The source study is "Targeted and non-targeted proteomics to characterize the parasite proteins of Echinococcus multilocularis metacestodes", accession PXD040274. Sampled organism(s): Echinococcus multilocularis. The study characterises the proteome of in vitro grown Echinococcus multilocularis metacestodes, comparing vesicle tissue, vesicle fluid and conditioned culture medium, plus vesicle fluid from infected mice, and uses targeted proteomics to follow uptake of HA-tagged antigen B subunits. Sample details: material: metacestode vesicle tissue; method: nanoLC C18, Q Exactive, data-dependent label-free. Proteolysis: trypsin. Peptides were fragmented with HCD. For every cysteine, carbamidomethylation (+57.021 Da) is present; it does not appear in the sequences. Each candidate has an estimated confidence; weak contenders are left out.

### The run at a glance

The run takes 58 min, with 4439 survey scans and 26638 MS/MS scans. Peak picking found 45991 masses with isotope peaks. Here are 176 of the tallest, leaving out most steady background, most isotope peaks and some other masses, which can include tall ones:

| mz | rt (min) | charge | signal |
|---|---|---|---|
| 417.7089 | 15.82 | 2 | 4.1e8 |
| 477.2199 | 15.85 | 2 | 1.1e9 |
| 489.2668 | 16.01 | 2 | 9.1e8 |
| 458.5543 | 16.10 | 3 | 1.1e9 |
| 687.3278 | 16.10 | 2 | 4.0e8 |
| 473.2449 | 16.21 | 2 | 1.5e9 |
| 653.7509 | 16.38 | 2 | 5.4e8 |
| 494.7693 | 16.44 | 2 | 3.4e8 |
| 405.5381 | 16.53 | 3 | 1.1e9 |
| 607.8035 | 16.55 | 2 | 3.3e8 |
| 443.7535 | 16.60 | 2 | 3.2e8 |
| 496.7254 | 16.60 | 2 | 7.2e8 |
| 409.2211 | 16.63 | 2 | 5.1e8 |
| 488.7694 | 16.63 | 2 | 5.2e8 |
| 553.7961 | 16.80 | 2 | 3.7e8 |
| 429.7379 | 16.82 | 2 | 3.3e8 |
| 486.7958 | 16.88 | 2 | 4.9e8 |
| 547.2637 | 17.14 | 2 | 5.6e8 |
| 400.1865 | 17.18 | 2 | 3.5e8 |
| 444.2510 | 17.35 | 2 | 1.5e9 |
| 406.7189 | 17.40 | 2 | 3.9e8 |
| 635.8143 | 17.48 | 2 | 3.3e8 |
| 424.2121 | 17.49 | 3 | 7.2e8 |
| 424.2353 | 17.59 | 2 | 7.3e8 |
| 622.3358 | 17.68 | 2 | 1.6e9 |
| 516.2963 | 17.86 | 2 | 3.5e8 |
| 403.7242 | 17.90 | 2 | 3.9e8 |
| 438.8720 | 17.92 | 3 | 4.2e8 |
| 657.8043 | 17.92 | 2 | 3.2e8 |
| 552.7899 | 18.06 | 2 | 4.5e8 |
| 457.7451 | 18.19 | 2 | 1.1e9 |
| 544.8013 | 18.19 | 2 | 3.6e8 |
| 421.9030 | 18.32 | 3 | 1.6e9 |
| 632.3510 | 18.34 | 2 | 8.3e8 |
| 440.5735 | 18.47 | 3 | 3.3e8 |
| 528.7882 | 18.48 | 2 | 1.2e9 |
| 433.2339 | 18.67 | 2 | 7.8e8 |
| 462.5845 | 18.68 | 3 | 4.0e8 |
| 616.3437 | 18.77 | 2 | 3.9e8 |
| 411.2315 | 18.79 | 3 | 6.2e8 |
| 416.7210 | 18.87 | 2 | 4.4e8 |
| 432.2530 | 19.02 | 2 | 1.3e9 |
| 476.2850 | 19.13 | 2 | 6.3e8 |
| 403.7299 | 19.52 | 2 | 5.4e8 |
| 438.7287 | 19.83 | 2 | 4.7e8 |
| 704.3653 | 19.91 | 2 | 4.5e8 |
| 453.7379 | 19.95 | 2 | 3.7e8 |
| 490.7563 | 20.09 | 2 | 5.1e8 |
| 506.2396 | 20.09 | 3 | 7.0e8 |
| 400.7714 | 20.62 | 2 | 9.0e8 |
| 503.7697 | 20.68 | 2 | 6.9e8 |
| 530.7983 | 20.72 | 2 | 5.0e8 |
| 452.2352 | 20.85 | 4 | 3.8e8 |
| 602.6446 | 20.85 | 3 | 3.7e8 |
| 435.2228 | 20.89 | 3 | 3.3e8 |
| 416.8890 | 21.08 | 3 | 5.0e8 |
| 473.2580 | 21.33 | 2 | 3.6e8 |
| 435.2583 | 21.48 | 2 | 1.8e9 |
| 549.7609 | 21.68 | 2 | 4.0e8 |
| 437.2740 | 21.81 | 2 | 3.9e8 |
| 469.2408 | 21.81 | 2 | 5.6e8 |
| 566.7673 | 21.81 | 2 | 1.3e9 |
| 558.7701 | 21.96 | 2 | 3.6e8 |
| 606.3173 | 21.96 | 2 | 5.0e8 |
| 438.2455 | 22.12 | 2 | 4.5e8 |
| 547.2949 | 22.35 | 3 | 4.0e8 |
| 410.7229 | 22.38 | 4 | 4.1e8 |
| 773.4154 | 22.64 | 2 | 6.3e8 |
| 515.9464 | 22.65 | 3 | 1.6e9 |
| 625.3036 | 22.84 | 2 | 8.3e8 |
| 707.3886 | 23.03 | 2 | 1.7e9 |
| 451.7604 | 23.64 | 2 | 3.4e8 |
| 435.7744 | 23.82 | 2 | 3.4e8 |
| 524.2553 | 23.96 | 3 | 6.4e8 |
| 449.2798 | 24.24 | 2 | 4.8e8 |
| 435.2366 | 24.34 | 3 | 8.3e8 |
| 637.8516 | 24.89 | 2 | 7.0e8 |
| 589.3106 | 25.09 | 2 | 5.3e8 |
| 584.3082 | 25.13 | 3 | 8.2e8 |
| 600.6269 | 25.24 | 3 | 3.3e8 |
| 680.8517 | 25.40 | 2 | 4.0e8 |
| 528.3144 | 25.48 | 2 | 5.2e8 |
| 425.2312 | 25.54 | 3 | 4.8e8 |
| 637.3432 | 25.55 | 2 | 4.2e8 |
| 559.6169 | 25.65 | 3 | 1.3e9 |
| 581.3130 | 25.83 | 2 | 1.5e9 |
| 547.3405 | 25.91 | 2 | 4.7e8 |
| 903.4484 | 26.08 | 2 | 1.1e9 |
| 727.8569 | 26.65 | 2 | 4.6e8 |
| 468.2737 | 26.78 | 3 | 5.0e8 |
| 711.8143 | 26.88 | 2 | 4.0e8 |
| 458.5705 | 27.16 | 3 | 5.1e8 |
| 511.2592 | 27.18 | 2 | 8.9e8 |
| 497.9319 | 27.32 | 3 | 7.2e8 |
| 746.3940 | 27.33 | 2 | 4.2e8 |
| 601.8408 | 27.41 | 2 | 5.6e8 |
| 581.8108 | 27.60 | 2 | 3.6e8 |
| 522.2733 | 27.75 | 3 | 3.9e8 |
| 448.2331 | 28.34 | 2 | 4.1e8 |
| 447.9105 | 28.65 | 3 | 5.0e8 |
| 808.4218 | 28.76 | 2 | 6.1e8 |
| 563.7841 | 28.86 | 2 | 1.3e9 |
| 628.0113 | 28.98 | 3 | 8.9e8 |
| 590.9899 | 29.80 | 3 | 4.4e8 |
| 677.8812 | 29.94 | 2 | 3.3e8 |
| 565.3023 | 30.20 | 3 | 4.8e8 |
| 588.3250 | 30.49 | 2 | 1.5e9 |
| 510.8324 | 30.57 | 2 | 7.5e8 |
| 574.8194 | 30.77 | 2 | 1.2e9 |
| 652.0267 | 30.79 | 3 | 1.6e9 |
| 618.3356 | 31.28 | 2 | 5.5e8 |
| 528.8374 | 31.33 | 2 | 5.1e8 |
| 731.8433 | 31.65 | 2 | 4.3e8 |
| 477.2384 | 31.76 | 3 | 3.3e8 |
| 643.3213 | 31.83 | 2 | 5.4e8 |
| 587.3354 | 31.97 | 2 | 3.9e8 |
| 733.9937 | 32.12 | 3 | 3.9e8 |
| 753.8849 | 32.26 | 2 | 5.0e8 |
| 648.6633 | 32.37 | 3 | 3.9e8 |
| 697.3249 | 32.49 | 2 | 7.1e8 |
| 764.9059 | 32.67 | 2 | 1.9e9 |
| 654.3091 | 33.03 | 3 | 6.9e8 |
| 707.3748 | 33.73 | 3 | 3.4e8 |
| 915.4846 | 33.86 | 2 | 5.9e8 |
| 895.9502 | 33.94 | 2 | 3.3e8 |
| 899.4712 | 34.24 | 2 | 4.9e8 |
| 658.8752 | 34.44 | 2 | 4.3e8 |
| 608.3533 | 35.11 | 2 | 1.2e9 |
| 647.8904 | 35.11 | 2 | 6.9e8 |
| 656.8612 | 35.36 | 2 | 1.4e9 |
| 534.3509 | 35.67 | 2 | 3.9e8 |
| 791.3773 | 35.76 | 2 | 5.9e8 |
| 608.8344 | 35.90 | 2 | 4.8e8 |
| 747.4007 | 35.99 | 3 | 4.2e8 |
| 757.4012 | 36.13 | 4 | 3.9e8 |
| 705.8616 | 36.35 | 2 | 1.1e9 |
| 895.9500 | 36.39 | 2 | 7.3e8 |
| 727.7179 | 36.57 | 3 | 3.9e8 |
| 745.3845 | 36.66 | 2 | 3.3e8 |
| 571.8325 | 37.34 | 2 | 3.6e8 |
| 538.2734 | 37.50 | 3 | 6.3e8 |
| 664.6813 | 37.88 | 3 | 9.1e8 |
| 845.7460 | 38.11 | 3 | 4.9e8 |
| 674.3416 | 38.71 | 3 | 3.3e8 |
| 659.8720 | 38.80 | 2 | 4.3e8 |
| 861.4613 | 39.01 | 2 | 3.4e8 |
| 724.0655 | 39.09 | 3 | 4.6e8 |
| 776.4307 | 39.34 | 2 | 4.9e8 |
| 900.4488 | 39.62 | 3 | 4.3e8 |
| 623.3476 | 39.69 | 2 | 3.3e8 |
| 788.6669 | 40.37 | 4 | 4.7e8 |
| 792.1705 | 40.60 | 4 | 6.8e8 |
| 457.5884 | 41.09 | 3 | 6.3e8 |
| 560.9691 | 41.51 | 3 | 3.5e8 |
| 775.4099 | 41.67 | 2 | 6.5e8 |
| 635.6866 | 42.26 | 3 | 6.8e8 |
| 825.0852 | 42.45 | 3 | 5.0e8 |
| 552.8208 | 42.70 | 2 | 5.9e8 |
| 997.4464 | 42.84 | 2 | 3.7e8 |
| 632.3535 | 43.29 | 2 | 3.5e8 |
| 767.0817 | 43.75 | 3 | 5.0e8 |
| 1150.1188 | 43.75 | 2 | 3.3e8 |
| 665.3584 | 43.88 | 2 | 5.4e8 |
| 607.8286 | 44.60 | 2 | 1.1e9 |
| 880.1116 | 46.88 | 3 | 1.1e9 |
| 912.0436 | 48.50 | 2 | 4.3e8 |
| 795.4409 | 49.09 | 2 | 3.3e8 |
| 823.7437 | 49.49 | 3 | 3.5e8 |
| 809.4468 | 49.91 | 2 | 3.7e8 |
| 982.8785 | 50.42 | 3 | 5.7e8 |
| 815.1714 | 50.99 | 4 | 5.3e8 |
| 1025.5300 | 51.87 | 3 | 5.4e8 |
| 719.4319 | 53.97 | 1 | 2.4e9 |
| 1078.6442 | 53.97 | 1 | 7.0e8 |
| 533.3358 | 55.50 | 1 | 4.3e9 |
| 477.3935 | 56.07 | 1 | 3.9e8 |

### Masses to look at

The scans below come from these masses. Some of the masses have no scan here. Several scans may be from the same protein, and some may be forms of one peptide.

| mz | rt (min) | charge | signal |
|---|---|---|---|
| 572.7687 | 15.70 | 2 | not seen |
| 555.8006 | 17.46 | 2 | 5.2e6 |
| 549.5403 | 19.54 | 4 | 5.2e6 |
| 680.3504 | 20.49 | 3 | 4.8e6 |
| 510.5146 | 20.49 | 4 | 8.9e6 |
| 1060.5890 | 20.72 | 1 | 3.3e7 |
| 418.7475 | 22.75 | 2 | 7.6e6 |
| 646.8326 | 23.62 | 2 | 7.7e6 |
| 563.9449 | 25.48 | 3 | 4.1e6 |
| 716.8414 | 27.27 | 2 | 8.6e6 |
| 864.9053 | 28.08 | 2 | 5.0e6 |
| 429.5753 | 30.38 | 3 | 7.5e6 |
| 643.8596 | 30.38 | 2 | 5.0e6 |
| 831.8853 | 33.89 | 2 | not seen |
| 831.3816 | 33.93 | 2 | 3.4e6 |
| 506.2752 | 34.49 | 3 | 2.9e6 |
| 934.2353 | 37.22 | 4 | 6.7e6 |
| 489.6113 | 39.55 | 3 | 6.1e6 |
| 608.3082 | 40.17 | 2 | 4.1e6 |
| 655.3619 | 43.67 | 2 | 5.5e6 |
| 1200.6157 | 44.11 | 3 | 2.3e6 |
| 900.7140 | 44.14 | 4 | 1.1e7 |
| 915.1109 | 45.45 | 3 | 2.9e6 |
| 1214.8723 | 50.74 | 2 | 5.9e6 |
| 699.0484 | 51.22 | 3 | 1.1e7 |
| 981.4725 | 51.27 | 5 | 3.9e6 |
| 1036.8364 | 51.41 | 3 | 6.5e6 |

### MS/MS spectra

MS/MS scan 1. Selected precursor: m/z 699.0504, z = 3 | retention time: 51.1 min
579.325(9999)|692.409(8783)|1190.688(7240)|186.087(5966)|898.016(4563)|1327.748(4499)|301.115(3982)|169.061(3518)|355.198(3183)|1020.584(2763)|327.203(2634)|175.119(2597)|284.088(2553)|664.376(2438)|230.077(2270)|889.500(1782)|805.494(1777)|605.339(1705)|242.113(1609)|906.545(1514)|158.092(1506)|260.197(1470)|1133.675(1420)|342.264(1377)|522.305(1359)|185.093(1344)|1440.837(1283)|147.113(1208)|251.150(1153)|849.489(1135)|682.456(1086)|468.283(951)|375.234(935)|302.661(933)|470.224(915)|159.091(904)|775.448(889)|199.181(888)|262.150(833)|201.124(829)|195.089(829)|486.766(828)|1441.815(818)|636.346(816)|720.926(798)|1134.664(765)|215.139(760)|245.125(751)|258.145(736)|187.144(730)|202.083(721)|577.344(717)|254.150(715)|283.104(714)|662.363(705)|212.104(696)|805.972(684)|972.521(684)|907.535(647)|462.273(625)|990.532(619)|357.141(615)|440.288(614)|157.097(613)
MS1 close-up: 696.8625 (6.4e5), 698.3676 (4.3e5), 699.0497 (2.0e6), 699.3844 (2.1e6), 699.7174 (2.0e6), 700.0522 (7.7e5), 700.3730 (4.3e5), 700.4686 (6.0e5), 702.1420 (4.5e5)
Candidate: ANDPSGIIHGLNTLIGFLSR (99%)
Source protein: Kinase (EmuJ_001116050, A0A068YMK6)
Peak assignments:
175.119 → y(1)
262.150 → y(2)
375.234 → y(3)
522.305 → y(4)
579.325 → y(5)
692.409 → y(6)
805.494 → y(7)
906.545 → y(8)
1020.584 → y(9)
1133.675 → y(10)
1190.688 → y(11)
1327.748 → y(12)
664.376 → y(12)++
1440.837 → y(13)
720.926 → y(13)++
805.972 → y(15)++
849.489 → y(16)++
898.016 → y(17)++
186.087 → b(2)
301.115 → b(3)
245.125 → y(2)-NH3
169.061 → b(2)-NH3
283.104 → b(3)-H2O
284.088 → b(3)-NH3
158.092 → a(2)
157.097 → PS-CO internal
185.093 → PS internal
187.144 → TL-CO internal
195.089 → HG internal
201.124 → LS internal
202.083 → ND-CO internal
215.139 → TL internal
230.077 → ND internal
242.113 → PSG internal
251.150 → IH internal
258.145 → SGI internal
355.198 → PSGI internal
357.141 → DPSG internal
468.283 → PSGII internal
605.339 → PSGIIH internal

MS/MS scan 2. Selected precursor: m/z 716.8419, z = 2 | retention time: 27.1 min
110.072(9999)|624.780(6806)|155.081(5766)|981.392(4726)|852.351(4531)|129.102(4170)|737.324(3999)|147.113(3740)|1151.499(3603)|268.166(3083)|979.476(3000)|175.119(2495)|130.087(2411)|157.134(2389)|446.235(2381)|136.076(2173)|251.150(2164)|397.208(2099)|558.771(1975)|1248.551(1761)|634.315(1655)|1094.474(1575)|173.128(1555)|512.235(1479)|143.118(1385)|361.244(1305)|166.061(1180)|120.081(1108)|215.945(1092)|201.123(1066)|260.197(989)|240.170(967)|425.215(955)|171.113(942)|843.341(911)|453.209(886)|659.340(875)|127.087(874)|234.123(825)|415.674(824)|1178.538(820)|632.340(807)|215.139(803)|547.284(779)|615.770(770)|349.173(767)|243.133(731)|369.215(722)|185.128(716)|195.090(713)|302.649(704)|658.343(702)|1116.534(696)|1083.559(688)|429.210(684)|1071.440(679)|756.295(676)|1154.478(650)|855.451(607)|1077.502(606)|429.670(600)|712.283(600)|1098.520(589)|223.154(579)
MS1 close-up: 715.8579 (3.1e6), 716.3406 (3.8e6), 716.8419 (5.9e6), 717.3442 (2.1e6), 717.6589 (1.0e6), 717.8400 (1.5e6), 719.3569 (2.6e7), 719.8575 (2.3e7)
Candidate: SDIHGSDMLDTLK via the M+1 peak (99%)
Source protein: Eukaryotic translation initiation factor 5A (EmuJ_000749800, A0A068YCD1)
Peak assignments:
147.113 → y(1)
260.197 → y(2)
361.244 → y(3)
979.476 → y(9)
1116.534 → y(10)
558.771 → y(10)++
453.209 → b(4)
712.283 → b(7)
1071.440 → b(10)
129.102 → y(1)-H2O
130.087 → y(1)-NH3
1098.520 → y(10)-H2O
1154.478 → b(11)-H2O
425.215 → a(4)
110.072 → Imm-H

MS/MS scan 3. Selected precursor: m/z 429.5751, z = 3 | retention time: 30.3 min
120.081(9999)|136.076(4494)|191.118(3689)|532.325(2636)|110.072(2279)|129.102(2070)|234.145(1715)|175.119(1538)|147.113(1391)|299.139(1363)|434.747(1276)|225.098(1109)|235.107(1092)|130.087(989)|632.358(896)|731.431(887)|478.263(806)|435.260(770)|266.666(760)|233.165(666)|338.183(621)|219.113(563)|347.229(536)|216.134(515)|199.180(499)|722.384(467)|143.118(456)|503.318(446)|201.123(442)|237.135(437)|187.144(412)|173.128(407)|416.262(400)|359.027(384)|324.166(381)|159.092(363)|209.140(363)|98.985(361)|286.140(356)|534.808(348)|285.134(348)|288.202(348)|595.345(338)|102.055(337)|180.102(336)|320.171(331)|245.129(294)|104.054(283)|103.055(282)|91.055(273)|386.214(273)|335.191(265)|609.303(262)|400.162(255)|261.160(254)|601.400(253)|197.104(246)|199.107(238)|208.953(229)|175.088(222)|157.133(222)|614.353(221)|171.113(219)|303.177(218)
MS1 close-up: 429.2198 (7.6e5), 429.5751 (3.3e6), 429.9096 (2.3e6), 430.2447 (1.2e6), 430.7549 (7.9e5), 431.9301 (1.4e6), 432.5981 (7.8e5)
Candidate: AFLSHVEGVLSK (99%)
Source protein: Kinase (EmuJ_001116050, A0A068YMK6)
Peak assignments:
147.113 → y(1)
234.145 → y(2)
347.229 → y(3)
503.318 → y(5)
632.358 → y(6)
731.431 → y(7)
434.747 → y(8)++
478.263 → y(9)++
534.808 → y(10)++
219.113 → b(2)
129.102 → y(1)-H2O
130.087 → y(1)-NH3
216.134 → y(2)-H2O
614.353 → y(6)-H2O
191.118 → a(2)
173.128 → LS-CO internal
197.104 → SH-CO internal
201.123 → LS internal
209.140 → HV-CO internal
225.098 → SH internal
233.165 → FL-CO internal
237.135 → HV internal
261.160 → FL internal
286.140 → VEG internal
320.171 → LSH-H2O internal
324.166 → SHV internal
338.183 → LSH internal
102.055 → Imm-E
110.072 → Imm-H
120.081 → Imm-F

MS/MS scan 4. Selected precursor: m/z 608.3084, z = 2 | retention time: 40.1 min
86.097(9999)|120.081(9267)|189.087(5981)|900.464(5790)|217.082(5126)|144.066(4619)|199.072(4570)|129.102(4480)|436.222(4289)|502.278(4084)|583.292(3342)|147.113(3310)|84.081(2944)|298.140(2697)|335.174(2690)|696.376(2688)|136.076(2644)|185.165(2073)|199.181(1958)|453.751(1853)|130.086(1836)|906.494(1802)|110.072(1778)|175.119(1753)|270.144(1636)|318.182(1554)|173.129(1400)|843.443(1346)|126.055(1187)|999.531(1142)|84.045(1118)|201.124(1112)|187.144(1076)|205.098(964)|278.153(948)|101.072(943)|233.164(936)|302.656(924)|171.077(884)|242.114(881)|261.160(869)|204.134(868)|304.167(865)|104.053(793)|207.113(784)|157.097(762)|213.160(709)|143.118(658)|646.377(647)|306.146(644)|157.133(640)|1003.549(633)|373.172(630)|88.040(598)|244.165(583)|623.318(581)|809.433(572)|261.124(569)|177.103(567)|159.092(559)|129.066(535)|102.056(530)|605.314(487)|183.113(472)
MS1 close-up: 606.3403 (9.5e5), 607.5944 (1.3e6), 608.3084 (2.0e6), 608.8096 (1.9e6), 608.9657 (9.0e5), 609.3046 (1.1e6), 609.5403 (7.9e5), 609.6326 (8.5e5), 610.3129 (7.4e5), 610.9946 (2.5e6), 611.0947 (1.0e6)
Candidate: DTVGFLFTGMK (99%)
Source protein: Kinase (EmuJ_001116050, A0A068YMK6)
Peak assignments:
147.113 → y(1)
278.153 → y(2)
335.174 → y(3)
436.222 → y(4)
583.292 → y(5)
696.376 → y(6)
843.443 → y(7)
900.464 → y(8)
999.531 → y(9)
217.082 → b(2)
373.172 → b(4)
129.102 → y(1)-H2O
130.086 → y(1)-NH3
261.124 → y(2)-NH3
199.072 → b(2)-H2O
298.140 → b(3)-H2O
88.040 → a(1)
189.087 → a(2)
157.097 → VG internal
173.129 → TV-CO internal
177.103 → GF-CO internal
183.113 → TV-H2O internal
201.124 → TV internal
205.098 → GF internal
233.164 → FL-CO internal
261.160 → FL internal
304.167 → VGF internal
306.146 → FTG internal
318.182 → GFL internal
84.081 → Imm-K-NH3
86.097 → Imm-L/I
104.053 → Imm-M
120.081 → Imm-F

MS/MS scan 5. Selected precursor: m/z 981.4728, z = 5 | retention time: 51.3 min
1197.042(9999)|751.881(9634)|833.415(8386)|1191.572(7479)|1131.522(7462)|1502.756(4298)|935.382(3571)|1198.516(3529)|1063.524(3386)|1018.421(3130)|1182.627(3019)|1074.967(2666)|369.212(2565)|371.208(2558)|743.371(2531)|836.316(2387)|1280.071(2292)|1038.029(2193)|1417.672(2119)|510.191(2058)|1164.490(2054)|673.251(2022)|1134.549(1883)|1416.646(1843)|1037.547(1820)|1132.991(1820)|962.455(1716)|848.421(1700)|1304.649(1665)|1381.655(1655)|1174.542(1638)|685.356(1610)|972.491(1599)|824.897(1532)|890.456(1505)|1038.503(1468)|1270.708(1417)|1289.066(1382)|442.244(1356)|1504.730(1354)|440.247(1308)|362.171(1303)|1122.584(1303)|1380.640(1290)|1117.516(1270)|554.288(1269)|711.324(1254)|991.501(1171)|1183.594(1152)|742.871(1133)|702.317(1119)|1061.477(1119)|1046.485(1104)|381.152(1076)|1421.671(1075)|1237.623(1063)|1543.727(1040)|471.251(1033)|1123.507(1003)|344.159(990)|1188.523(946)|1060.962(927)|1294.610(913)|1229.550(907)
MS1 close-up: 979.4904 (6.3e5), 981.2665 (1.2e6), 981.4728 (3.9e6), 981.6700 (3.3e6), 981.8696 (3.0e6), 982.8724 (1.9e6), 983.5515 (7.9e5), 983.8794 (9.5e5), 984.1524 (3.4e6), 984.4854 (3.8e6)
Candidate: unassigned

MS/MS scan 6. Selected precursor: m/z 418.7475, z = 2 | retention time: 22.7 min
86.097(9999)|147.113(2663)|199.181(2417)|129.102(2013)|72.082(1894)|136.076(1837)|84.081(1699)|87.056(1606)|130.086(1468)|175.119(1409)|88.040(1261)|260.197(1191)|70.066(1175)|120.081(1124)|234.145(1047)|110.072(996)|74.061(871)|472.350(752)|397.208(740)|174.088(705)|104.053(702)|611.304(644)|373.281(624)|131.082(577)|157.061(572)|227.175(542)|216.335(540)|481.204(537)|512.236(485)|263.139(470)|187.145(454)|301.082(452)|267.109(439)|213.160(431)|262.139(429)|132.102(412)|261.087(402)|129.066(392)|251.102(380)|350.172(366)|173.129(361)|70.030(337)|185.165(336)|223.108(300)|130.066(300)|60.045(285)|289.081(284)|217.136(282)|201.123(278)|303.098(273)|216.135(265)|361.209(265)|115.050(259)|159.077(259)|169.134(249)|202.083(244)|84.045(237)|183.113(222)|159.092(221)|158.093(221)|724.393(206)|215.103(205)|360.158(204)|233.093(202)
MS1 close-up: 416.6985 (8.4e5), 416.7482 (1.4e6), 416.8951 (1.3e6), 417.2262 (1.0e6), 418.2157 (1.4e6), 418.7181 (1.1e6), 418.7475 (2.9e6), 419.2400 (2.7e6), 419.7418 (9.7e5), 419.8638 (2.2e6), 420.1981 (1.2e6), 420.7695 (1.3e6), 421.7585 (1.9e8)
Candidate: NSYVIIK (99%)
Source protein: Eukaryotic translation initiation factor 5A (EmuJ_000749800, A0A068YCD1)
Peak assignments:
147.113 → y(1)
260.197 → y(2)
373.281 → y(3)
472.350 → y(4)
202.083 → b(2)
129.102 → y(1)-H2O
130.086 → y(1)-NH3
87.056 → a(1)
174.088 → a(2)
185.165 → VI-CO internal
213.160 → VI internal
223.108 → SY-CO internal
233.093 → SY-H2O internal
251.102 → SY internal
263.139 → YV internal
350.172 → SYV internal
60.045 → Imm-S
72.082 → Imm-V
84.081 → Imm-K-NH3
86.097 → Imm-L/I
136.076 → Imm-Y
Further peaks fit a co-eluting peptide: LLVDYSK, charge 2, m/z 419.24; its peaks: b(2) 227.175, y(2) 234.145, y(3) 397.208, y(4) 512.236, y(5) 611.304, y(6) 724.393

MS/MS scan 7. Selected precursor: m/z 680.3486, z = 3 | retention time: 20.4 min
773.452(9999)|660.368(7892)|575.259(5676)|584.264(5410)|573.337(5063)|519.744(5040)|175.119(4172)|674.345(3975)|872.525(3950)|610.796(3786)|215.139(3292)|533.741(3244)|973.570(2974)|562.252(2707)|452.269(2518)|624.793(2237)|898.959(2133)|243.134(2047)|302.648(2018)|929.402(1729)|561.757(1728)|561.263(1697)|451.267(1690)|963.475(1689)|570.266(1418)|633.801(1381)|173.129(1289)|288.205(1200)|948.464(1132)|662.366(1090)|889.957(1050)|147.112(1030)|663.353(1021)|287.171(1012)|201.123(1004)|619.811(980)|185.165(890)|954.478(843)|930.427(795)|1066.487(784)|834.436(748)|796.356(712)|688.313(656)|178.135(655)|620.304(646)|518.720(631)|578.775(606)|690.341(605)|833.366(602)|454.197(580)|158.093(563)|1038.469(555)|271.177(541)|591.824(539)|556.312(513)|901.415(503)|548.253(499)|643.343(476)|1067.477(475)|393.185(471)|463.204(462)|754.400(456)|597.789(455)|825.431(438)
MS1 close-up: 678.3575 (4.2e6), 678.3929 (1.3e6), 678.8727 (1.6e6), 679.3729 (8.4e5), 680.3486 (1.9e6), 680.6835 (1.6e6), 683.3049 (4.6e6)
Candidate: LEECRPSGHTVISPTVTR (99%)
Source protein: Eukaryotic translation initiation factor 5A (EmuJ_000749800, A0A068YCD1)
Peak assignments:
175.119 → y(1)
573.337 → y(5)
287.171 → y(5)++
660.368 → y(6)
773.452 → y(7)
872.525 → y(8)
973.570 → y(9)
834.436 → y(15)++
898.959 → y(16)++
963.475 → y(17)++
243.134 → b(2)
688.313 → b(5)
393.185 → b(6)++
533.741 → b(9)++
584.264 → b(10)++
633.801 → b(11)++
690.341 → b(12)++
158.093 → y(1)-NH3
556.312 → y(5)-NH3
643.343 → y(6)-NH3
825.431 → y(15)-H2O++
889.957 → y(16)-H2O++
954.478 → y(17)-H2O++
575.259 → b(10)-H2O++
624.793 → b(11)-H2O++
215.139 → a(2)
674.345 → precursor-H2O+++
173.129 → TV-CO internal
201.123 → TV internal
451.267 → HTVI internal

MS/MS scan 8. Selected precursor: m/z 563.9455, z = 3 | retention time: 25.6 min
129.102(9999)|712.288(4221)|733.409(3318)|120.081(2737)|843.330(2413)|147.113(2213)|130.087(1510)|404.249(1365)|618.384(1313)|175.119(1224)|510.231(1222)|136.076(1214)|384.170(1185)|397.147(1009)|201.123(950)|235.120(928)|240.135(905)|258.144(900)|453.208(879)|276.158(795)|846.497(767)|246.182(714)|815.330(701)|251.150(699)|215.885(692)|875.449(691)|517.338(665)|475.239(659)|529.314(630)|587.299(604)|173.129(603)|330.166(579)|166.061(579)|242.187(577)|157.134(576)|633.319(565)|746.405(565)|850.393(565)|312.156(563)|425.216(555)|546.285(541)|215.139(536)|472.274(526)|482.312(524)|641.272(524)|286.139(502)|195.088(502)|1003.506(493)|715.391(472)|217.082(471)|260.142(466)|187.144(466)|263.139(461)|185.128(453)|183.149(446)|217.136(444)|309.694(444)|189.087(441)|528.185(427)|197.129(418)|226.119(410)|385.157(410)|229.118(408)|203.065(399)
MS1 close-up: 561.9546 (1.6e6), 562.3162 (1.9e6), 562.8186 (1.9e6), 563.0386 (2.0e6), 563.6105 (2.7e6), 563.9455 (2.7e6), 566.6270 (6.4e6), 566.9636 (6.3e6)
Candidate: SDIHGSDMLDTLKEK via the M+1 peak (99%)
Source protein: Eukaryotic translation initiation factor 5A (EmuJ_000749800, A0A068YCD1)
Peak assignments:
147.113 → y(1)
276.158 → y(2)
404.249 → y(3)
517.338 → y(4)
618.384 → y(5)
309.694 → y(5)++
733.409 → y(6)
846.497 → y(7)
203.065 → b(2)
453.208 → b(4)
510.231 → b(5)
712.288 → b(7)
843.330 → b(8)
129.102 → y(1)-H2O
130.087 → y(1)-NH3
258.144 → y(2)-H2O
715.391 → y(6)-H2O
425.216 → a(4)
815.330 → a(8)
312.156 → LDT-H2O internal
330.166 → LDT internal
397.147 → HGSD internal
472.274 → TLKE internal

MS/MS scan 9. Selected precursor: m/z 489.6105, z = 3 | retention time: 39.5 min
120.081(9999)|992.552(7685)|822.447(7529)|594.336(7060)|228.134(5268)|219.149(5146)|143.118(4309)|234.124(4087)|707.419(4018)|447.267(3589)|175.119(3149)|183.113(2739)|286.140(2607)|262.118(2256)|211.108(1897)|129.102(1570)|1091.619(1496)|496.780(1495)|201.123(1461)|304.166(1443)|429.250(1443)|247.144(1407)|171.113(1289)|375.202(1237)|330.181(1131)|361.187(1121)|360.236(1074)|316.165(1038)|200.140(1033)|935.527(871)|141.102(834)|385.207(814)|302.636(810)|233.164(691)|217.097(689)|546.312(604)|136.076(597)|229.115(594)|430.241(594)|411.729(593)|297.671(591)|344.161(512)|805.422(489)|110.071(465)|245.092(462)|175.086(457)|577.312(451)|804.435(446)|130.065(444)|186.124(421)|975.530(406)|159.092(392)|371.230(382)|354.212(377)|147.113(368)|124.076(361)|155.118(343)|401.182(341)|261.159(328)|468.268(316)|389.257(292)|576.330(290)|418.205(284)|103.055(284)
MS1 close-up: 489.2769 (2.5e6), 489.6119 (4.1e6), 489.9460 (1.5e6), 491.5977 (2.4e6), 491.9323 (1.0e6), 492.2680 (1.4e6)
Candidate: INFVGIDIFSGKR via the M+1 peak (99%)
Source protein: Eukaryotic translation initiation factor 5A (EmuJ_000749800, A0A068YCD1)
Peak assignments:
175.119 → y(1)
360.236 → y(3)
447.267 → y(4)
594.336 → y(5)
297.671 → y(5)++
707.419 → y(6)
354.212 → y(6)++
822.447 → y(7)
411.729 → y(7)++
935.527 → y(8)
468.268 → y(8)++
992.552 → y(9)
496.780 → y(9)++
1091.619 → y(10)
546.312 → y(10)++
228.134 → b(2)
375.202 → b(3)
430.241 → y(4)-NH3
576.330 → y(5)-H2O
577.312 → y(5)-NH3
804.435 → y(7)-H2O
805.422 → y(7)-NH3
975.530 → y(9)-NH3
211.108 → b(2)-NH3
200.140 → a(2)
143.118 → GI-CO internal
171.113 → GI internal
186.124 → GK internal
219.149 → FV-CO internal
233.164 → IF-CO internal
234.124 → NF-CO internal
247.144 → FV internal
261.159 → IF internal
262.118 → NF internal
286.140 → GID internal
304.166 → FVG internal
361.187 → NFV internal
385.207 → VGID internal
418.205 → NFVG internal
120.081 → Imm-F

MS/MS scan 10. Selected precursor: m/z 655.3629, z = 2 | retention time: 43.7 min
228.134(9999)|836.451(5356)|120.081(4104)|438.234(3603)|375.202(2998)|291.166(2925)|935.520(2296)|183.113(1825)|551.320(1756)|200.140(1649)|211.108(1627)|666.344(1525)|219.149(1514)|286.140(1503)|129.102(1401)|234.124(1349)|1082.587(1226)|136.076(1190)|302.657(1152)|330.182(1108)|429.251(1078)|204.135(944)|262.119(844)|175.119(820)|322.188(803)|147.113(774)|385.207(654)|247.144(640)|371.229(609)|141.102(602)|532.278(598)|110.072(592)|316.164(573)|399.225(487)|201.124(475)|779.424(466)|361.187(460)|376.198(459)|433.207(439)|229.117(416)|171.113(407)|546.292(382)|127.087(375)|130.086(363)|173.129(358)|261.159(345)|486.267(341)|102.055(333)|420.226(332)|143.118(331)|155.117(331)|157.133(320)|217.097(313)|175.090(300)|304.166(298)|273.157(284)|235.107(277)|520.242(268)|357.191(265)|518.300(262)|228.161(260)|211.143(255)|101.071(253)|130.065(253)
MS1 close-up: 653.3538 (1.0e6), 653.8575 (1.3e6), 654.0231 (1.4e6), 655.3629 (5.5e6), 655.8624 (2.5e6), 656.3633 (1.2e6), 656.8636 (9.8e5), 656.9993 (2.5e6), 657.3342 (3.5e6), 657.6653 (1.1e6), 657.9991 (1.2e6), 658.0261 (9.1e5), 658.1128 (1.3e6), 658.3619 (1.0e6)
Candidate: INFVGIDIFSGK (99%)
Source protein: Eukaryotic translation initiation factor 5A (EmuJ_000749800, A0A068YCD1)
Peak assignments:
147.113 → y(1)
204.135 → y(2)
291.166 → y(3)
438.234 → y(4)
551.320 → y(5)
666.344 → y(6)
779.424 → y(7)
836.451 → y(8)
935.520 → y(9)
1082.587 → y(10)
228.134 → b(2)
375.202 → b(3)
129.102 → y(1)-H2O
130.086 → y(1)-NH3
273.157 → y(3)-H2O
420.226 → y(4)-H2O
211.108 → b(2)-NH3
357.191 → b(3)-H2O
200.140 → a(2)
143.118 → GI-CO internal
171.113 → GI internal
201.124 → ID-CO internal
217.097 → FS-H2O internal
219.149 → FV-CO internal
229.117 → ID internal
234.124 → NF-CO internal
235.107 → FS internal
247.144 → FV internal
261.159 → IF internal
262.119 → NF internal
286.140 → GID internal
304.166 → FVG internal
361.187 → NFV internal
385.207 → VGID internal
399.225 → GIDI internal
120.081 → Imm-F

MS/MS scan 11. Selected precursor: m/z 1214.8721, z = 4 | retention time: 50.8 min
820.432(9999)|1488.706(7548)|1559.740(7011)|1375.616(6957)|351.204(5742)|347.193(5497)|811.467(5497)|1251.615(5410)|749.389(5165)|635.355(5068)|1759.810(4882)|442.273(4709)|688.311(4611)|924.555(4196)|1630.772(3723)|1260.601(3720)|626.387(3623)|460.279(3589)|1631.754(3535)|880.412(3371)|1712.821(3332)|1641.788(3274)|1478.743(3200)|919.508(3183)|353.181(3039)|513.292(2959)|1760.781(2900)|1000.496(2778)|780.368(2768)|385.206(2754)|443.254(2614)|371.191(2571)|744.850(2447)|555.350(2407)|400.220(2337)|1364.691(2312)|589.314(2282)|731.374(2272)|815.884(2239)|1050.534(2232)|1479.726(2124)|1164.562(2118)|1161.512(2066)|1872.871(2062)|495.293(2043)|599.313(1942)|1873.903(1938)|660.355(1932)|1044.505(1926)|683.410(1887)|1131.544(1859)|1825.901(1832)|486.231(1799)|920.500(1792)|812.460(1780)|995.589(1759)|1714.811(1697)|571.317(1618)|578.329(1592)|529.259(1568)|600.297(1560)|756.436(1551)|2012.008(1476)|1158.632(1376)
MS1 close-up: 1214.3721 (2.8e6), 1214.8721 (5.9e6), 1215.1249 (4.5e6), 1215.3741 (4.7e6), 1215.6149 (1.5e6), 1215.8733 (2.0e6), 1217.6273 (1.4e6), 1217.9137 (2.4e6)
Candidate: not identified

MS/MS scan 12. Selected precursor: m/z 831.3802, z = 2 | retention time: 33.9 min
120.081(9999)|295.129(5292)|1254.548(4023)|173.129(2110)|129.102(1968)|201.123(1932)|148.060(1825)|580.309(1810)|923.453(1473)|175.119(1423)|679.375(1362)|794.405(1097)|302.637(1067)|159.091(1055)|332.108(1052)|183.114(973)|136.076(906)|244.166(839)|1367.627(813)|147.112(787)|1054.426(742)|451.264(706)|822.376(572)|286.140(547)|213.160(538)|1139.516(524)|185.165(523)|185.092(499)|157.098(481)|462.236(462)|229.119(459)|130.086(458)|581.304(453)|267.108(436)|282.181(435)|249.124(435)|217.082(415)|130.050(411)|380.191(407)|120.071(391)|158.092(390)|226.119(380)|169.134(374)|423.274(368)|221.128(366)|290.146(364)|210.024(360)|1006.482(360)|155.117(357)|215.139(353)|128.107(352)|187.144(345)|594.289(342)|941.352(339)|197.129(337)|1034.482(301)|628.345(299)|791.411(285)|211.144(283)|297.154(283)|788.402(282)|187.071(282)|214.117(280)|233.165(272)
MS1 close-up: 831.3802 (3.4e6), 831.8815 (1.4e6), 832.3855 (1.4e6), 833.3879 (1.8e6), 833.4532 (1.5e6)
Candidate: TVLHEVDETDDIFE (99%)
Source protein: Ribosome biogenesis protein BRX1 homolog (EmuJ_000086700, A0A087VY31)
Peak assignments:
148.060 → y(1)
295.129 → y(2)
201.123 → b(2)
451.264 → b(4)
580.309 → b(5)
679.375 → b(6)
794.405 → b(7)
923.453 → b(8)
1139.516 → b(10)
1254.548 → b(11)
1367.627 → b(12)
130.050 → y(1)-H2O
183.114 → b(2)-H2O
1006.482 → b(9)-H2O
173.129 → a(2)
423.274 → a(4)
822.376 → precursor-H2O++
185.165 → VL-CO internal
213.160 → VL internal
217.082 → TD internal
229.119 → EV internal
267.108 → HE internal
332.108 → TDD internal
380.191 → LHE internal
120.081 → Imm-F

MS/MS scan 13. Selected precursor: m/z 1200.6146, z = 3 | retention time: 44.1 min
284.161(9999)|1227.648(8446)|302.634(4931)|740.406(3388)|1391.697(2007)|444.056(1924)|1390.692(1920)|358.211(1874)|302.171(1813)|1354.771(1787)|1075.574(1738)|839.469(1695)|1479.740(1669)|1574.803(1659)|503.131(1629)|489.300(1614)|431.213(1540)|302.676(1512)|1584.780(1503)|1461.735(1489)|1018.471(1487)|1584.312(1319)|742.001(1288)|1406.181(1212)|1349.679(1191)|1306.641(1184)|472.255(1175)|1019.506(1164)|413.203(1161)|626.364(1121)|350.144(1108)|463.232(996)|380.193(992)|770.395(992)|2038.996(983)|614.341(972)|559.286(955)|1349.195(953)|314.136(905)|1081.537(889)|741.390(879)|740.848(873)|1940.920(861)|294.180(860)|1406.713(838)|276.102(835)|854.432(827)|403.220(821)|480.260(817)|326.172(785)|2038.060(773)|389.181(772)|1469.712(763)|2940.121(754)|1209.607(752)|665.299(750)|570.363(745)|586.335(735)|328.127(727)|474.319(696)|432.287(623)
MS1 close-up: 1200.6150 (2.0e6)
Candidate: TTVEPLFNSGSISDLPDHLLAYPYQVGGHGTLAK via the M+2 peak (70%); else TTVEPLFN(deam)SGSISDLPDHLLAYPYQVGGHGTLAK via the M+1 peak (20%)
Deamidation and a 13C precursor both add about 1 Da.
Source protein: Kinase (EmuJ_001116050, A0A068YMK6)
Peak assignments, assuming the first:
432.287 → y(4)
489.300 → y(5)
626.364 → y(6)
740.406 → y(8)
839.469 → y(9)
1227.648 → y(12)
1390.692 → y(13)
1461.735 → y(14)
1075.574 → y(20)++
1584.312 → y(30)++
302.171 → b(3)
431.213 → b(4)
284.161 → b(3)-H2O
413.203 → b(4)-H2O
403.220 → a(4)
326.172 → VEP internal
350.144 → PDH internal
358.211 → PLF internal
389.181 → PYQ internal
463.232 → LPDH internal
472.255 → PLFN internal
559.286 → PLFNS internal
1391.697 → y(13) 13C

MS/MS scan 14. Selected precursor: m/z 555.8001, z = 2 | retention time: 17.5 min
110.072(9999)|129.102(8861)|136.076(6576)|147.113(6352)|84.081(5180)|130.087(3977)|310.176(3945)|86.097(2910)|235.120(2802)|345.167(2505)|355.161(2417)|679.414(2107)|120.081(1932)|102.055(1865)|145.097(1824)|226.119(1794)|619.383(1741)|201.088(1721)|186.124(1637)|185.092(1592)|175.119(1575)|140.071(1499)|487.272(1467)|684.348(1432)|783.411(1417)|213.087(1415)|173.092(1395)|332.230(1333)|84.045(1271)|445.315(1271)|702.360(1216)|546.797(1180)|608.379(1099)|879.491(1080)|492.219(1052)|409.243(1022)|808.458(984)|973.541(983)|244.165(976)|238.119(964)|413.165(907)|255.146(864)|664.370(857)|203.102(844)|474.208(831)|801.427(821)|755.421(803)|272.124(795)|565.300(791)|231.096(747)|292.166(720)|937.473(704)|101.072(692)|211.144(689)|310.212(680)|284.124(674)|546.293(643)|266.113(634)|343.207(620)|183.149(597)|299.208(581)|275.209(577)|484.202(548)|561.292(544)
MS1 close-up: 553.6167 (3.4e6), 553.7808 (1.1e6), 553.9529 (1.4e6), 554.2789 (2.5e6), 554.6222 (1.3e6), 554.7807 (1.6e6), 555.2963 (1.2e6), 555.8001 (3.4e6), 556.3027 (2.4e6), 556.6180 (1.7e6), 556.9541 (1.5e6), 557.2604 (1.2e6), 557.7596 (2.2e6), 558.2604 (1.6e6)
Candidate: HPQEPIVYK (99%)
Source protein: Kinase (EmuJ_001116050, A0A068YMK6)
Peak assignments:
147.113 → y(1)
310.176 → y(2)
409.243 → y(3)
619.383 → y(5)
973.541 → y(8)
487.272 → y(8)++
235.120 → b(2)
492.219 → b(4)
702.360 → b(6)
801.427 → b(7)
129.102 → y(1)-H2O
130.087 → y(1)-NH3
292.166 → y(2)-H2O
345.167 → b(3)-H2O
474.208 → b(4)-H2O
684.348 → b(6)-H2O
783.411 → b(7)-H2O
546.797 → precursor-H2O++
183.149 → PI-CO internal
211.144 → PI internal
226.119 → PQ internal
310.212 → PIV internal
355.161 → PQE internal
565.300 → PQEPI internal
664.370 → PQEPIV internal
84.045 → Imm-E-H2O
84.081 → Imm-K-NH3
86.097 → Imm-L/I
101.072 → Imm-Q
102.055 → Imm-E
110.072 → Imm-H
136.076 → Imm-Y

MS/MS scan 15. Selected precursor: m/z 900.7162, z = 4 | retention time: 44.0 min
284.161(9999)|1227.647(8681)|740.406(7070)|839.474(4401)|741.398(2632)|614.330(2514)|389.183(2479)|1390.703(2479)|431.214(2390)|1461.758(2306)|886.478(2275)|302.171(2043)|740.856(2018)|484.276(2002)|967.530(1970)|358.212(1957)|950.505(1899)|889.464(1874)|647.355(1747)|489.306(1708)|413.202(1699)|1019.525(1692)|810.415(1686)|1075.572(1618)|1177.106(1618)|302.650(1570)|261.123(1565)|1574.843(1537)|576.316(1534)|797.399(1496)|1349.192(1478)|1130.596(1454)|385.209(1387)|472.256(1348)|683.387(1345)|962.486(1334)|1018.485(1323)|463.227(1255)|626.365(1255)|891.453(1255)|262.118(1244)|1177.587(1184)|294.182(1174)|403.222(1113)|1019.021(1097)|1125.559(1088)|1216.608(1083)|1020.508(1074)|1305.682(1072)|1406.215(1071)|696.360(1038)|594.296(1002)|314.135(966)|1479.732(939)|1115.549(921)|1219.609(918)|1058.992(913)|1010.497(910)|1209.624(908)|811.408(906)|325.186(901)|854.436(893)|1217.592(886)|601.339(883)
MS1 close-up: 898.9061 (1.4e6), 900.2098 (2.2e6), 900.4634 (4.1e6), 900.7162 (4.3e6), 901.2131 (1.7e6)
Candidate: TTVEPLFNSGSISDLPDHLLAYPYQVGGHGTLAK via the M+2 peak (85%); else TTVEPLFN(deam)SGSISDLPDHLLAYPYQVGGHGTLAK via the M+1 peak (5%)
Deamidation and a 13C precursor both add about 1 Da.
Source protein: Kinase (EmuJ_001116050, A0A068YMK6)
Peak assignments, assuming the first:
489.306 → y(5)
626.365 → y(6)
683.387 → y(7)
740.406 → y(8)
839.474 → y(9)
967.530 → y(10)
484.276 → y(10)++
1130.596 → y(11)
1227.647 → y(12)
614.330 → y(12)++
1390.703 → y(13)
1461.758 → y(14)
1574.843 → y(15)
1019.021 → y(19)++
1075.572 → y(20)++
302.171 → b(3)
431.214 → b(4)
950.505 → y(10)-NH3
1209.624 → y(12)-H2O
284.161 → b(3)-H2O
413.202 → b(4)-H2O
1115.549 → b(11)-H2O
1177.106 → b(22)-H2O++
1177.587 → b(22)-NH3++
403.222 → a(4)
261.123 → YP internal
262.118 → FN internal
358.212 → PLF internal
389.183 → PYQ internal
463.227 → LPDH internal
472.256 → PLFN internal
576.316 → PDHLL internal
647.355 → PDHLLA internal
1019.525 → y(19)++ 13C

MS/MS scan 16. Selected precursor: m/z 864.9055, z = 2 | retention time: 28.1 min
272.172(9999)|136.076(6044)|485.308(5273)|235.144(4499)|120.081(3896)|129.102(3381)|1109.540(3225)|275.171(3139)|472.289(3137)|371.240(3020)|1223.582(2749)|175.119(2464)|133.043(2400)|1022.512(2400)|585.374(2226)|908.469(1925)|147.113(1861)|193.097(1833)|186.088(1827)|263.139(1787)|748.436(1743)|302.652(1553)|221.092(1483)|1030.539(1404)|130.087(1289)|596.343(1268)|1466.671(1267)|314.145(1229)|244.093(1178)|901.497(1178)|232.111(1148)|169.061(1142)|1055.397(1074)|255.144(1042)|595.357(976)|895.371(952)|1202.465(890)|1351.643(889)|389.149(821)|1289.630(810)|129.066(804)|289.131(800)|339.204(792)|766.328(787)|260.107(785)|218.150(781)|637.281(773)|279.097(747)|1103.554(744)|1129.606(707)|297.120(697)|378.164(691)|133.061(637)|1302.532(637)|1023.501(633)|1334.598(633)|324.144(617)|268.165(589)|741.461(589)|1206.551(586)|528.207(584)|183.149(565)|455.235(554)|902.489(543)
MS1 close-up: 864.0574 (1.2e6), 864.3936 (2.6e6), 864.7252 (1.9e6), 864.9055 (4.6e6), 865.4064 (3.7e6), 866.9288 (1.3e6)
Candidate: VYDQNSNCYLTVPR (99%)
Source protein: Kinase (EmuJ_001116050, A0A068YMK6)
Peak assignments:
175.119 → y(1)
272.172 → y(2)
371.240 → y(3)
472.289 → y(4)
585.374 → y(5)
748.436 → y(6)
908.469 → y(7)
1022.512 → y(8)
1109.540 → y(9)
1223.582 → y(10)
1351.643 → y(11)
1466.671 → y(12)
263.139 → b(2)
378.164 → b(3)
255.144 → y(2)-NH3
1206.551 → y(10)-NH3
235.144 → a(2)
244.093 → DQ internal
279.097 → YD internal
133.043 → Imm-C(cam)
136.076 → Imm-Y

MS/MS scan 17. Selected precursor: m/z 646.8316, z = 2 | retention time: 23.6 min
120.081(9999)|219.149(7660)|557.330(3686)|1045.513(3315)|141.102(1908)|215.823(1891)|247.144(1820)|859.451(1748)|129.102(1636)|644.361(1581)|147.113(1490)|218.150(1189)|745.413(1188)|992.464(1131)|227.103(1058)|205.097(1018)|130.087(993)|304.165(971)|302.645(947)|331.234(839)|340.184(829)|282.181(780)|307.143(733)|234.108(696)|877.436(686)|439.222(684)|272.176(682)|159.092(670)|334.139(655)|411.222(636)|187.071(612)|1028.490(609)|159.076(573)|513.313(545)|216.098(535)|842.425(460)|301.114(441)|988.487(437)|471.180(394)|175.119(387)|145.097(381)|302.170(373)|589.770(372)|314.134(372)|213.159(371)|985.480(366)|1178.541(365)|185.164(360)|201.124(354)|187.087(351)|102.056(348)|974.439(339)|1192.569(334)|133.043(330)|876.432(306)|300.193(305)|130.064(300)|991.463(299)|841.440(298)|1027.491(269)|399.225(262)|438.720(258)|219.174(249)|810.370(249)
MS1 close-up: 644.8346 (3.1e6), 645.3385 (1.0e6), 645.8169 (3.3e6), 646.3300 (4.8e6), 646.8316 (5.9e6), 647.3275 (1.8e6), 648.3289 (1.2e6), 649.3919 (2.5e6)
Candidate: VFGENTSPEIAK via the M+1 peak (99%)
Source protein: Kinase (EmuJ_001116050, A0A068YMK6)
Peak assignments:
147.113 → y(1)
218.150 → y(2)
331.234 → y(3)
557.330 → y(5)
644.361 → y(6)
745.413 → y(7)
859.451 → y(8)
988.487 → y(9)
1045.513 → y(10)
1192.569 → y(11)
247.144 → b(2)
304.165 → b(3)
129.102 → y(1)-H2O
130.087 → y(1)-NH3
201.124 → y(2)-NH3
841.440 → y(8)-H2O
842.425 → y(8)-NH3
1027.491 → y(10)-H2O
1028.490 → y(10)-NH3
219.149 → a(2)
159.076 → GE-CO internal
187.071 → GE internal
205.097 → FG internal
216.098 → NT internal
227.103 → PE internal
301.114 → GEN internal
314.134 → SPE internal
334.139 → FGE internal
340.184 → PEI internal
411.222 → PEIA internal
102.056 → Imm-E
120.081 → Imm-F

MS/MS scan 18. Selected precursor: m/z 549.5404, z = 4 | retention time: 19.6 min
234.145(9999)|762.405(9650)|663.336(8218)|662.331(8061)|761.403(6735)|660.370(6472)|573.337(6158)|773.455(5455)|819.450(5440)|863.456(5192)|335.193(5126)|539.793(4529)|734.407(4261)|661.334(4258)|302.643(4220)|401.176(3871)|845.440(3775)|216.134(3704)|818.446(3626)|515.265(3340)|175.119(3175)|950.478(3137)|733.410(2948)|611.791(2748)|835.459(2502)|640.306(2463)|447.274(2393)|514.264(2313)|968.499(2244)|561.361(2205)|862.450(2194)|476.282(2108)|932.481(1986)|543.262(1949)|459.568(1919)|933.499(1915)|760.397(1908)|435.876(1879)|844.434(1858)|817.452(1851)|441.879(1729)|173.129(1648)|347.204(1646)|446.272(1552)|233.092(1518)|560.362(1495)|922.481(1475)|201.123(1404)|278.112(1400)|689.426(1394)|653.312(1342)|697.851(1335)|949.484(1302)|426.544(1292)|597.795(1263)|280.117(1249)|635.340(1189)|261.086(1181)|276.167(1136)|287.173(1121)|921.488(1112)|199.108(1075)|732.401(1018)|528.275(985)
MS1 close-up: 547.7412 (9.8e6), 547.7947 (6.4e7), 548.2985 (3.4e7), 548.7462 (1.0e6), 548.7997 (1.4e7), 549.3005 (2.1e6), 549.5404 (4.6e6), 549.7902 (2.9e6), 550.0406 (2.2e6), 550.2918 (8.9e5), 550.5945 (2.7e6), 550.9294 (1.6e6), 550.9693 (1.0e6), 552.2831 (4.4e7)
Relative to scan 7, the neutral mass is about 156.11 Da heavier. The peaks in common include that scan's y(1), y(5), y(5)++, y(6) and y(7). Shifted by that mass, divided by the ion's charge: scan 7's b(9)++ to 611.791 (b(10)++ here).
Candidate: RLEECRPSGHTVISPTVTR (99%)
Source protein: Eukaryotic translation initiation factor 5A (EmuJ_000749800, A0A068YCD1)
Peak assignments:
175.119 → y(1)
276.167 → y(2)
476.282 → y(4)
573.337 → y(5)
287.173 → y(5)++
660.370 → y(6)
773.455 → y(7)
528.275 → b(4)
543.262 → b(9)++
611.791 → b(10)++
441.879 → b(11)+++
653.312 → b(11)-H2O++

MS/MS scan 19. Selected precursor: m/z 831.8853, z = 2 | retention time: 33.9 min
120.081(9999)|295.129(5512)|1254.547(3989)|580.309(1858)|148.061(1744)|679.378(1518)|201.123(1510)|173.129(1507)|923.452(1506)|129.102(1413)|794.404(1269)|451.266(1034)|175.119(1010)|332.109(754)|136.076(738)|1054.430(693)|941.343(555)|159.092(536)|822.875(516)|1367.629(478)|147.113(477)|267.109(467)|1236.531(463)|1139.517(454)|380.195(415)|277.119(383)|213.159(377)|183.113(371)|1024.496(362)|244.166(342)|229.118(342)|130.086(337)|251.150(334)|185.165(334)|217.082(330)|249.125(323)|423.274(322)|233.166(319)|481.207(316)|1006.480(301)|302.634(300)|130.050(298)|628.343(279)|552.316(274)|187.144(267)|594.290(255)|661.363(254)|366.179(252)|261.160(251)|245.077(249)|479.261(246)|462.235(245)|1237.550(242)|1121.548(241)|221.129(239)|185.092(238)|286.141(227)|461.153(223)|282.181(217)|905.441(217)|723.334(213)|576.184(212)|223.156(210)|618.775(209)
Candidate: TVLHEVDETDDIFE via the M+1 peak (99%)
Source protein: Ribosome biogenesis protein BRX1 homolog (EmuJ_000086700, A0A087VY31)
Peak assignments:
148.061 → y(1)
295.129 → y(2)
201.123 → b(2)
451.266 → b(4)
580.309 → b(5)
679.378 → b(6)
794.404 → b(7)
923.452 → b(8)
1024.496 → b(9)
1139.517 → b(10)
1254.547 → b(11)
1367.629 → b(12)
130.050 → y(1)-H2O
277.119 → y(2)-H2O
183.113 → b(2)-H2O
661.363 → b(6)-H2O
905.441 → b(8)-H2O
1006.480 → b(9)-H2O
1236.531 → b(11)-H2O
618.775 → b(11)-H2O++
173.129 → a(2)
423.274 → a(4)
552.316 → a(5)
822.875 → precursor-NH3++
185.165 → VL-CO internal
213.159 → VL internal
217.082 → TD internal
223.156 → LH-CO internal
229.118 → EV internal
233.166 → IF-CO internal
245.077 → DE internal
251.150 → LH internal
261.160 → IF internal
267.109 → HE internal
332.109 → TDD internal
366.179 → HEV internal
380.195 → LHE internal
461.153 → DETD internal
479.261 → VLHE internal
481.207 → HEVD internal
120.081 → Imm-F

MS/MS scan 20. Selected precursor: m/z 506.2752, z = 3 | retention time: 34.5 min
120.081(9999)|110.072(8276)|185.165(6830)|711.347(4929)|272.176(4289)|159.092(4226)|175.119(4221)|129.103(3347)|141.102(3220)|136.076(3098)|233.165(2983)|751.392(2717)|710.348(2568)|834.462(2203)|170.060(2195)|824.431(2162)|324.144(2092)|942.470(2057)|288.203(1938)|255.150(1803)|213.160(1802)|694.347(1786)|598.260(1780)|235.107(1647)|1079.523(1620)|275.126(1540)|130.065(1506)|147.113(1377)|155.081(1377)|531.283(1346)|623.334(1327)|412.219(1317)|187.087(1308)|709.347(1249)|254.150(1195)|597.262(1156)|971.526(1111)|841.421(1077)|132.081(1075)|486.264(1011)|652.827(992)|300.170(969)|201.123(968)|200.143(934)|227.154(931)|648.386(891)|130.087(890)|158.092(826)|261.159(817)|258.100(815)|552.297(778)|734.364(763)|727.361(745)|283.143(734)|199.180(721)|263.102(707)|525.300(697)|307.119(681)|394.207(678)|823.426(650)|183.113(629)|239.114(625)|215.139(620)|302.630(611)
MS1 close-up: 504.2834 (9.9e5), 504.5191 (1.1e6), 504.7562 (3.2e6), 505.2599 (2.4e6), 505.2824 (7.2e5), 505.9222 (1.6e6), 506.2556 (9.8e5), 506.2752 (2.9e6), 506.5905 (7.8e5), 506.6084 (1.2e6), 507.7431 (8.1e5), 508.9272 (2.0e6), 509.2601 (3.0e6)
Candidate: LVDFAHWRPTFK (90%)
Source protein: Kinase (EmuJ_001116050, A0A068YMK6)
Peak assignments:
147.113 → y(1)
648.386 → y(5)
834.462 → y(6)
971.526 → y(7)
486.264 → y(7)++
652.827 → y(10)++
213.160 → b(2)
129.103 → y(1)-H2O
130.087 → y(1)-NH3
185.165 → a(2)
110.072 → Imm-H
120.081 → Imm-F
159.092 → Imm-W

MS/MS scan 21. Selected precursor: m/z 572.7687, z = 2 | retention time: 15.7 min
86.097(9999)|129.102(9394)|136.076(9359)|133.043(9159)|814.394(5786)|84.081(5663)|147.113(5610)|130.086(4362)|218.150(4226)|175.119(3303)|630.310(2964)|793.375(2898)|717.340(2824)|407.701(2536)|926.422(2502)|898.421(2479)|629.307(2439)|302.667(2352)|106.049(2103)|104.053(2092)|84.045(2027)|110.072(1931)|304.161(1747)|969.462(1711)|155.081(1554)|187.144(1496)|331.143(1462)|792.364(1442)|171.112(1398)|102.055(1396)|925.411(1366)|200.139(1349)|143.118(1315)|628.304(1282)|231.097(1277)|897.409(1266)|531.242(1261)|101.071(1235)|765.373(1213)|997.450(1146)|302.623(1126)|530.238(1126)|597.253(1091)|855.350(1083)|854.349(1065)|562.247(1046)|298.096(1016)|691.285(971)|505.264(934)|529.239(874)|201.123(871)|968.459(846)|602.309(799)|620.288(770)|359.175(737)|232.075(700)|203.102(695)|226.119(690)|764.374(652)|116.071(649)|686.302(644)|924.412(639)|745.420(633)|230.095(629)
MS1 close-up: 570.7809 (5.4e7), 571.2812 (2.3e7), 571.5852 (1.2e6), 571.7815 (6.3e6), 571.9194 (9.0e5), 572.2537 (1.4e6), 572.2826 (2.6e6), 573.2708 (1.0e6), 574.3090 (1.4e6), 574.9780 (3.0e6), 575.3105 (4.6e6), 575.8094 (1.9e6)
Candidate: VACPPDASEAK (99%)
Source protein: Kinase (EmuJ_001116050, A0A068YMK6)
Peak assignments:
147.113 → y(1)
218.150 → y(2)
505.264 → y(5)
620.288 → y(6)
717.340 → y(7)
359.175 → y(7)++
814.394 → y(8)
407.701 → y(8)++
171.112 → b(2)
331.143 → b(3)
129.102 → y(1)-H2O
130.086 → y(1)-NH3
200.139 → y(2)-H2O
201.123 → y(2)-NH3
143.118 → a(2)
597.253 → PPDASE internal
84.045 → Imm-E-H2O
84.081 → Imm-K-NH3
102.055 → Imm-E
133.043 → Imm-C(cam)

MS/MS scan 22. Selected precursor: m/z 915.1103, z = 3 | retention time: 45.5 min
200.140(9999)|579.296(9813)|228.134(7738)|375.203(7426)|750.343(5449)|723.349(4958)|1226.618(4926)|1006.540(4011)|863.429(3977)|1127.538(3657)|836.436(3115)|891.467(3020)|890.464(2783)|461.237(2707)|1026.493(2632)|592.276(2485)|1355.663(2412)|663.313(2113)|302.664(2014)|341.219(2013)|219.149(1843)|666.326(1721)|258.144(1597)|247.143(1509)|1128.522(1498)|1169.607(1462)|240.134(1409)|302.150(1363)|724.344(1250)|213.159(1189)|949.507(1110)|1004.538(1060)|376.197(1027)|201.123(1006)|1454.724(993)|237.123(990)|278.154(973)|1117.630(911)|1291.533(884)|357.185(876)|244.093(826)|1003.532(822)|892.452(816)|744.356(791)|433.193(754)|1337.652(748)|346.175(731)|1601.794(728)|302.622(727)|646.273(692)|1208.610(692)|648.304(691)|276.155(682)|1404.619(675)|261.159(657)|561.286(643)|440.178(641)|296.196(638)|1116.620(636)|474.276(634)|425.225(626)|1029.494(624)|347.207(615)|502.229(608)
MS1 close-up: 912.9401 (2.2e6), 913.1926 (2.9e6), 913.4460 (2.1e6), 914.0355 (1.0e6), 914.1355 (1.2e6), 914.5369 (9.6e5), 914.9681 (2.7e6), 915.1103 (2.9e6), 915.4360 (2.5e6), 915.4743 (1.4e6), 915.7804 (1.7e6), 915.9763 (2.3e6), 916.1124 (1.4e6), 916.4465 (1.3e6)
Candidate: EKFENLGDNEDLLVTYISAMGQEK (99%)
Source protein: Eukaryotic translation initiation factor 5A (EmuJ_000749800, A0A068YCD1)
Peak assignments:
276.155 → y(2)
461.237 → y(4)
592.276 → y(5)
663.313 → y(6)
750.343 → y(7)
863.429 → y(8)
1026.493 → y(9)
1127.538 → y(10)
1226.618 → y(11)
258.144 → b(2)
648.304 → b(5)
1291.533 → b(11)
646.273 → b(11)++
1404.619 → b(12)
1208.610 → y(11)-H2O
240.134 → b(2)-H2O
744.356 → b(6)-NH3
Further peaks fit a co-eluting peptide: NIFVEGYGLLGSPGFMK, charge 2, m/z 914.97; its peaks: b(2) 228.134, y(2) 278.154, b(3) 375.203, y(3) 425.225, y(5) 579.296, y(6) 666.326, y(7) 723.349, y(8) 836.436, y(10) 1006.540, y(11) 1169.607, y(13) 1355.663, y(15) 1601.794

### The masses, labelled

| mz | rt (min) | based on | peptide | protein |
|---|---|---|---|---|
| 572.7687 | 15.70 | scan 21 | VACPPDASEAK | Kinase (A0A068YMK6) |
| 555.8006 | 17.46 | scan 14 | HPQEPIVYK | Kinase (A0A068YMK6) |
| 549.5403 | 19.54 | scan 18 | RLEECRPSGHTVISPTVTR | Eukaryotic translation initiation factor 5A (A0A068YCD1) |
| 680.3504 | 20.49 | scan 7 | LEECRPSGHTVISPTVTR | Eukaryotic translation initiation factor 5A (A0A068YCD1) |
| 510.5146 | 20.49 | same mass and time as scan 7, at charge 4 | LEECRPSGHTVISPTVTR | Eukaryotic translation initiation factor 5A (A0A068YCD1) |
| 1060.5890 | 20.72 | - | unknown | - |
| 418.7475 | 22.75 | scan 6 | NSYVIIK | Eukaryotic translation initiation factor 5A (A0A068YCD1) |
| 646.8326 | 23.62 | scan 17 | VFGENTSPEIAK via the M+1 peak | Kinase (A0A068YMK6) |
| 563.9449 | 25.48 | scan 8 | SDIHGSDMLDTLKEK via the M+1 peak | Eukaryotic translation initiation factor 5A (A0A068YCD1) |
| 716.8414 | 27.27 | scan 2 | SDIHGSDMLDTLK via the M+1 peak | Eukaryotic translation initiation factor 5A (A0A068YCD1) |
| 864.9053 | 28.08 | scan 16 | VYDQNSNCYLTVPR | Kinase (A0A068YMK6) |
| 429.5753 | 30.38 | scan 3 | AFLSHVEGVLSK | Kinase (A0A068YMK6) |
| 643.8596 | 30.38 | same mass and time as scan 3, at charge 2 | AFLSHVEGVLSK | Kinase (A0A068YMK6) |
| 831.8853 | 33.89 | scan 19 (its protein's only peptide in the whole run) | TVLHEVDETDDIFE via the M+1 peak | Ribosome biogenesis protein BRX1 homolog (A0A087VY31) (rests on one peptide) |
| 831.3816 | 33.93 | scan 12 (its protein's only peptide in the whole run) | TVLHEVDETDDIFE | Ribosome biogenesis protein BRX1 homolog (A0A087VY31) (rests on one peptide) |
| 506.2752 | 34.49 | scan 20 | LVDFAHWRPTFK | Kinase (A0A068YMK6) |
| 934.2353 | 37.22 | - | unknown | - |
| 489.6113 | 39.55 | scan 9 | INFVGIDIFSGKR via the M+1 peak | Eukaryotic translation initiation factor 5A (A0A068YCD1) |
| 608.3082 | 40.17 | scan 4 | DTVGFLFTGMK | Kinase (A0A068YMK6) |
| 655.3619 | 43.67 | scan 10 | INFVGIDIFSGK | Eukaryotic translation initiation factor 5A (A0A068YCD1) |
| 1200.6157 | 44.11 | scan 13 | TTVEPLFNSGSISDLPDHLLAYPYQVGGHGTLAK via the M+2 peak (uncertain) | Kinase (A0A068YMK6) |
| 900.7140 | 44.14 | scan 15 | TTVEPLFNSGSISDLPDHLLAYPYQVGGHGTLAK via the M+2 peak | Kinase (A0A068YMK6) |
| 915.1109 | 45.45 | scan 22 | EKFENLGDNEDLLVTYISAMGQEK | Eukaryotic translation initiation factor 5A (A0A068YCD1) |
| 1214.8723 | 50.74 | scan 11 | unknown | - |
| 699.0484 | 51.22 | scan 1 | ANDPSGIIHGLNTLIGFLSR | Kinase (A0A068YMK6) |
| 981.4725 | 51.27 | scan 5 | unknown | - |
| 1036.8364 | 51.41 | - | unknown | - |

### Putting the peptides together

- Scans 1, 3, 4, 13, 14, 15, 16, 17, 20 and 21: 9 peptides of Kinase (EmuJ_001116050, A0A068YMK6). These scans cover residues 24-57, 66-74, 92-103, 146-156, 168-192, 221-232 and 263-294 of its 310 residues.
- Scans 2, 6, 7, 8, 9, 10, 18 and 22: 8 peptides of Eukaryotic translation initiation factor 5A (EmuJ_000749800, A0A068YCD1). These scans cover residues 48-54, 76-106 and 131-167 of its 177 residues.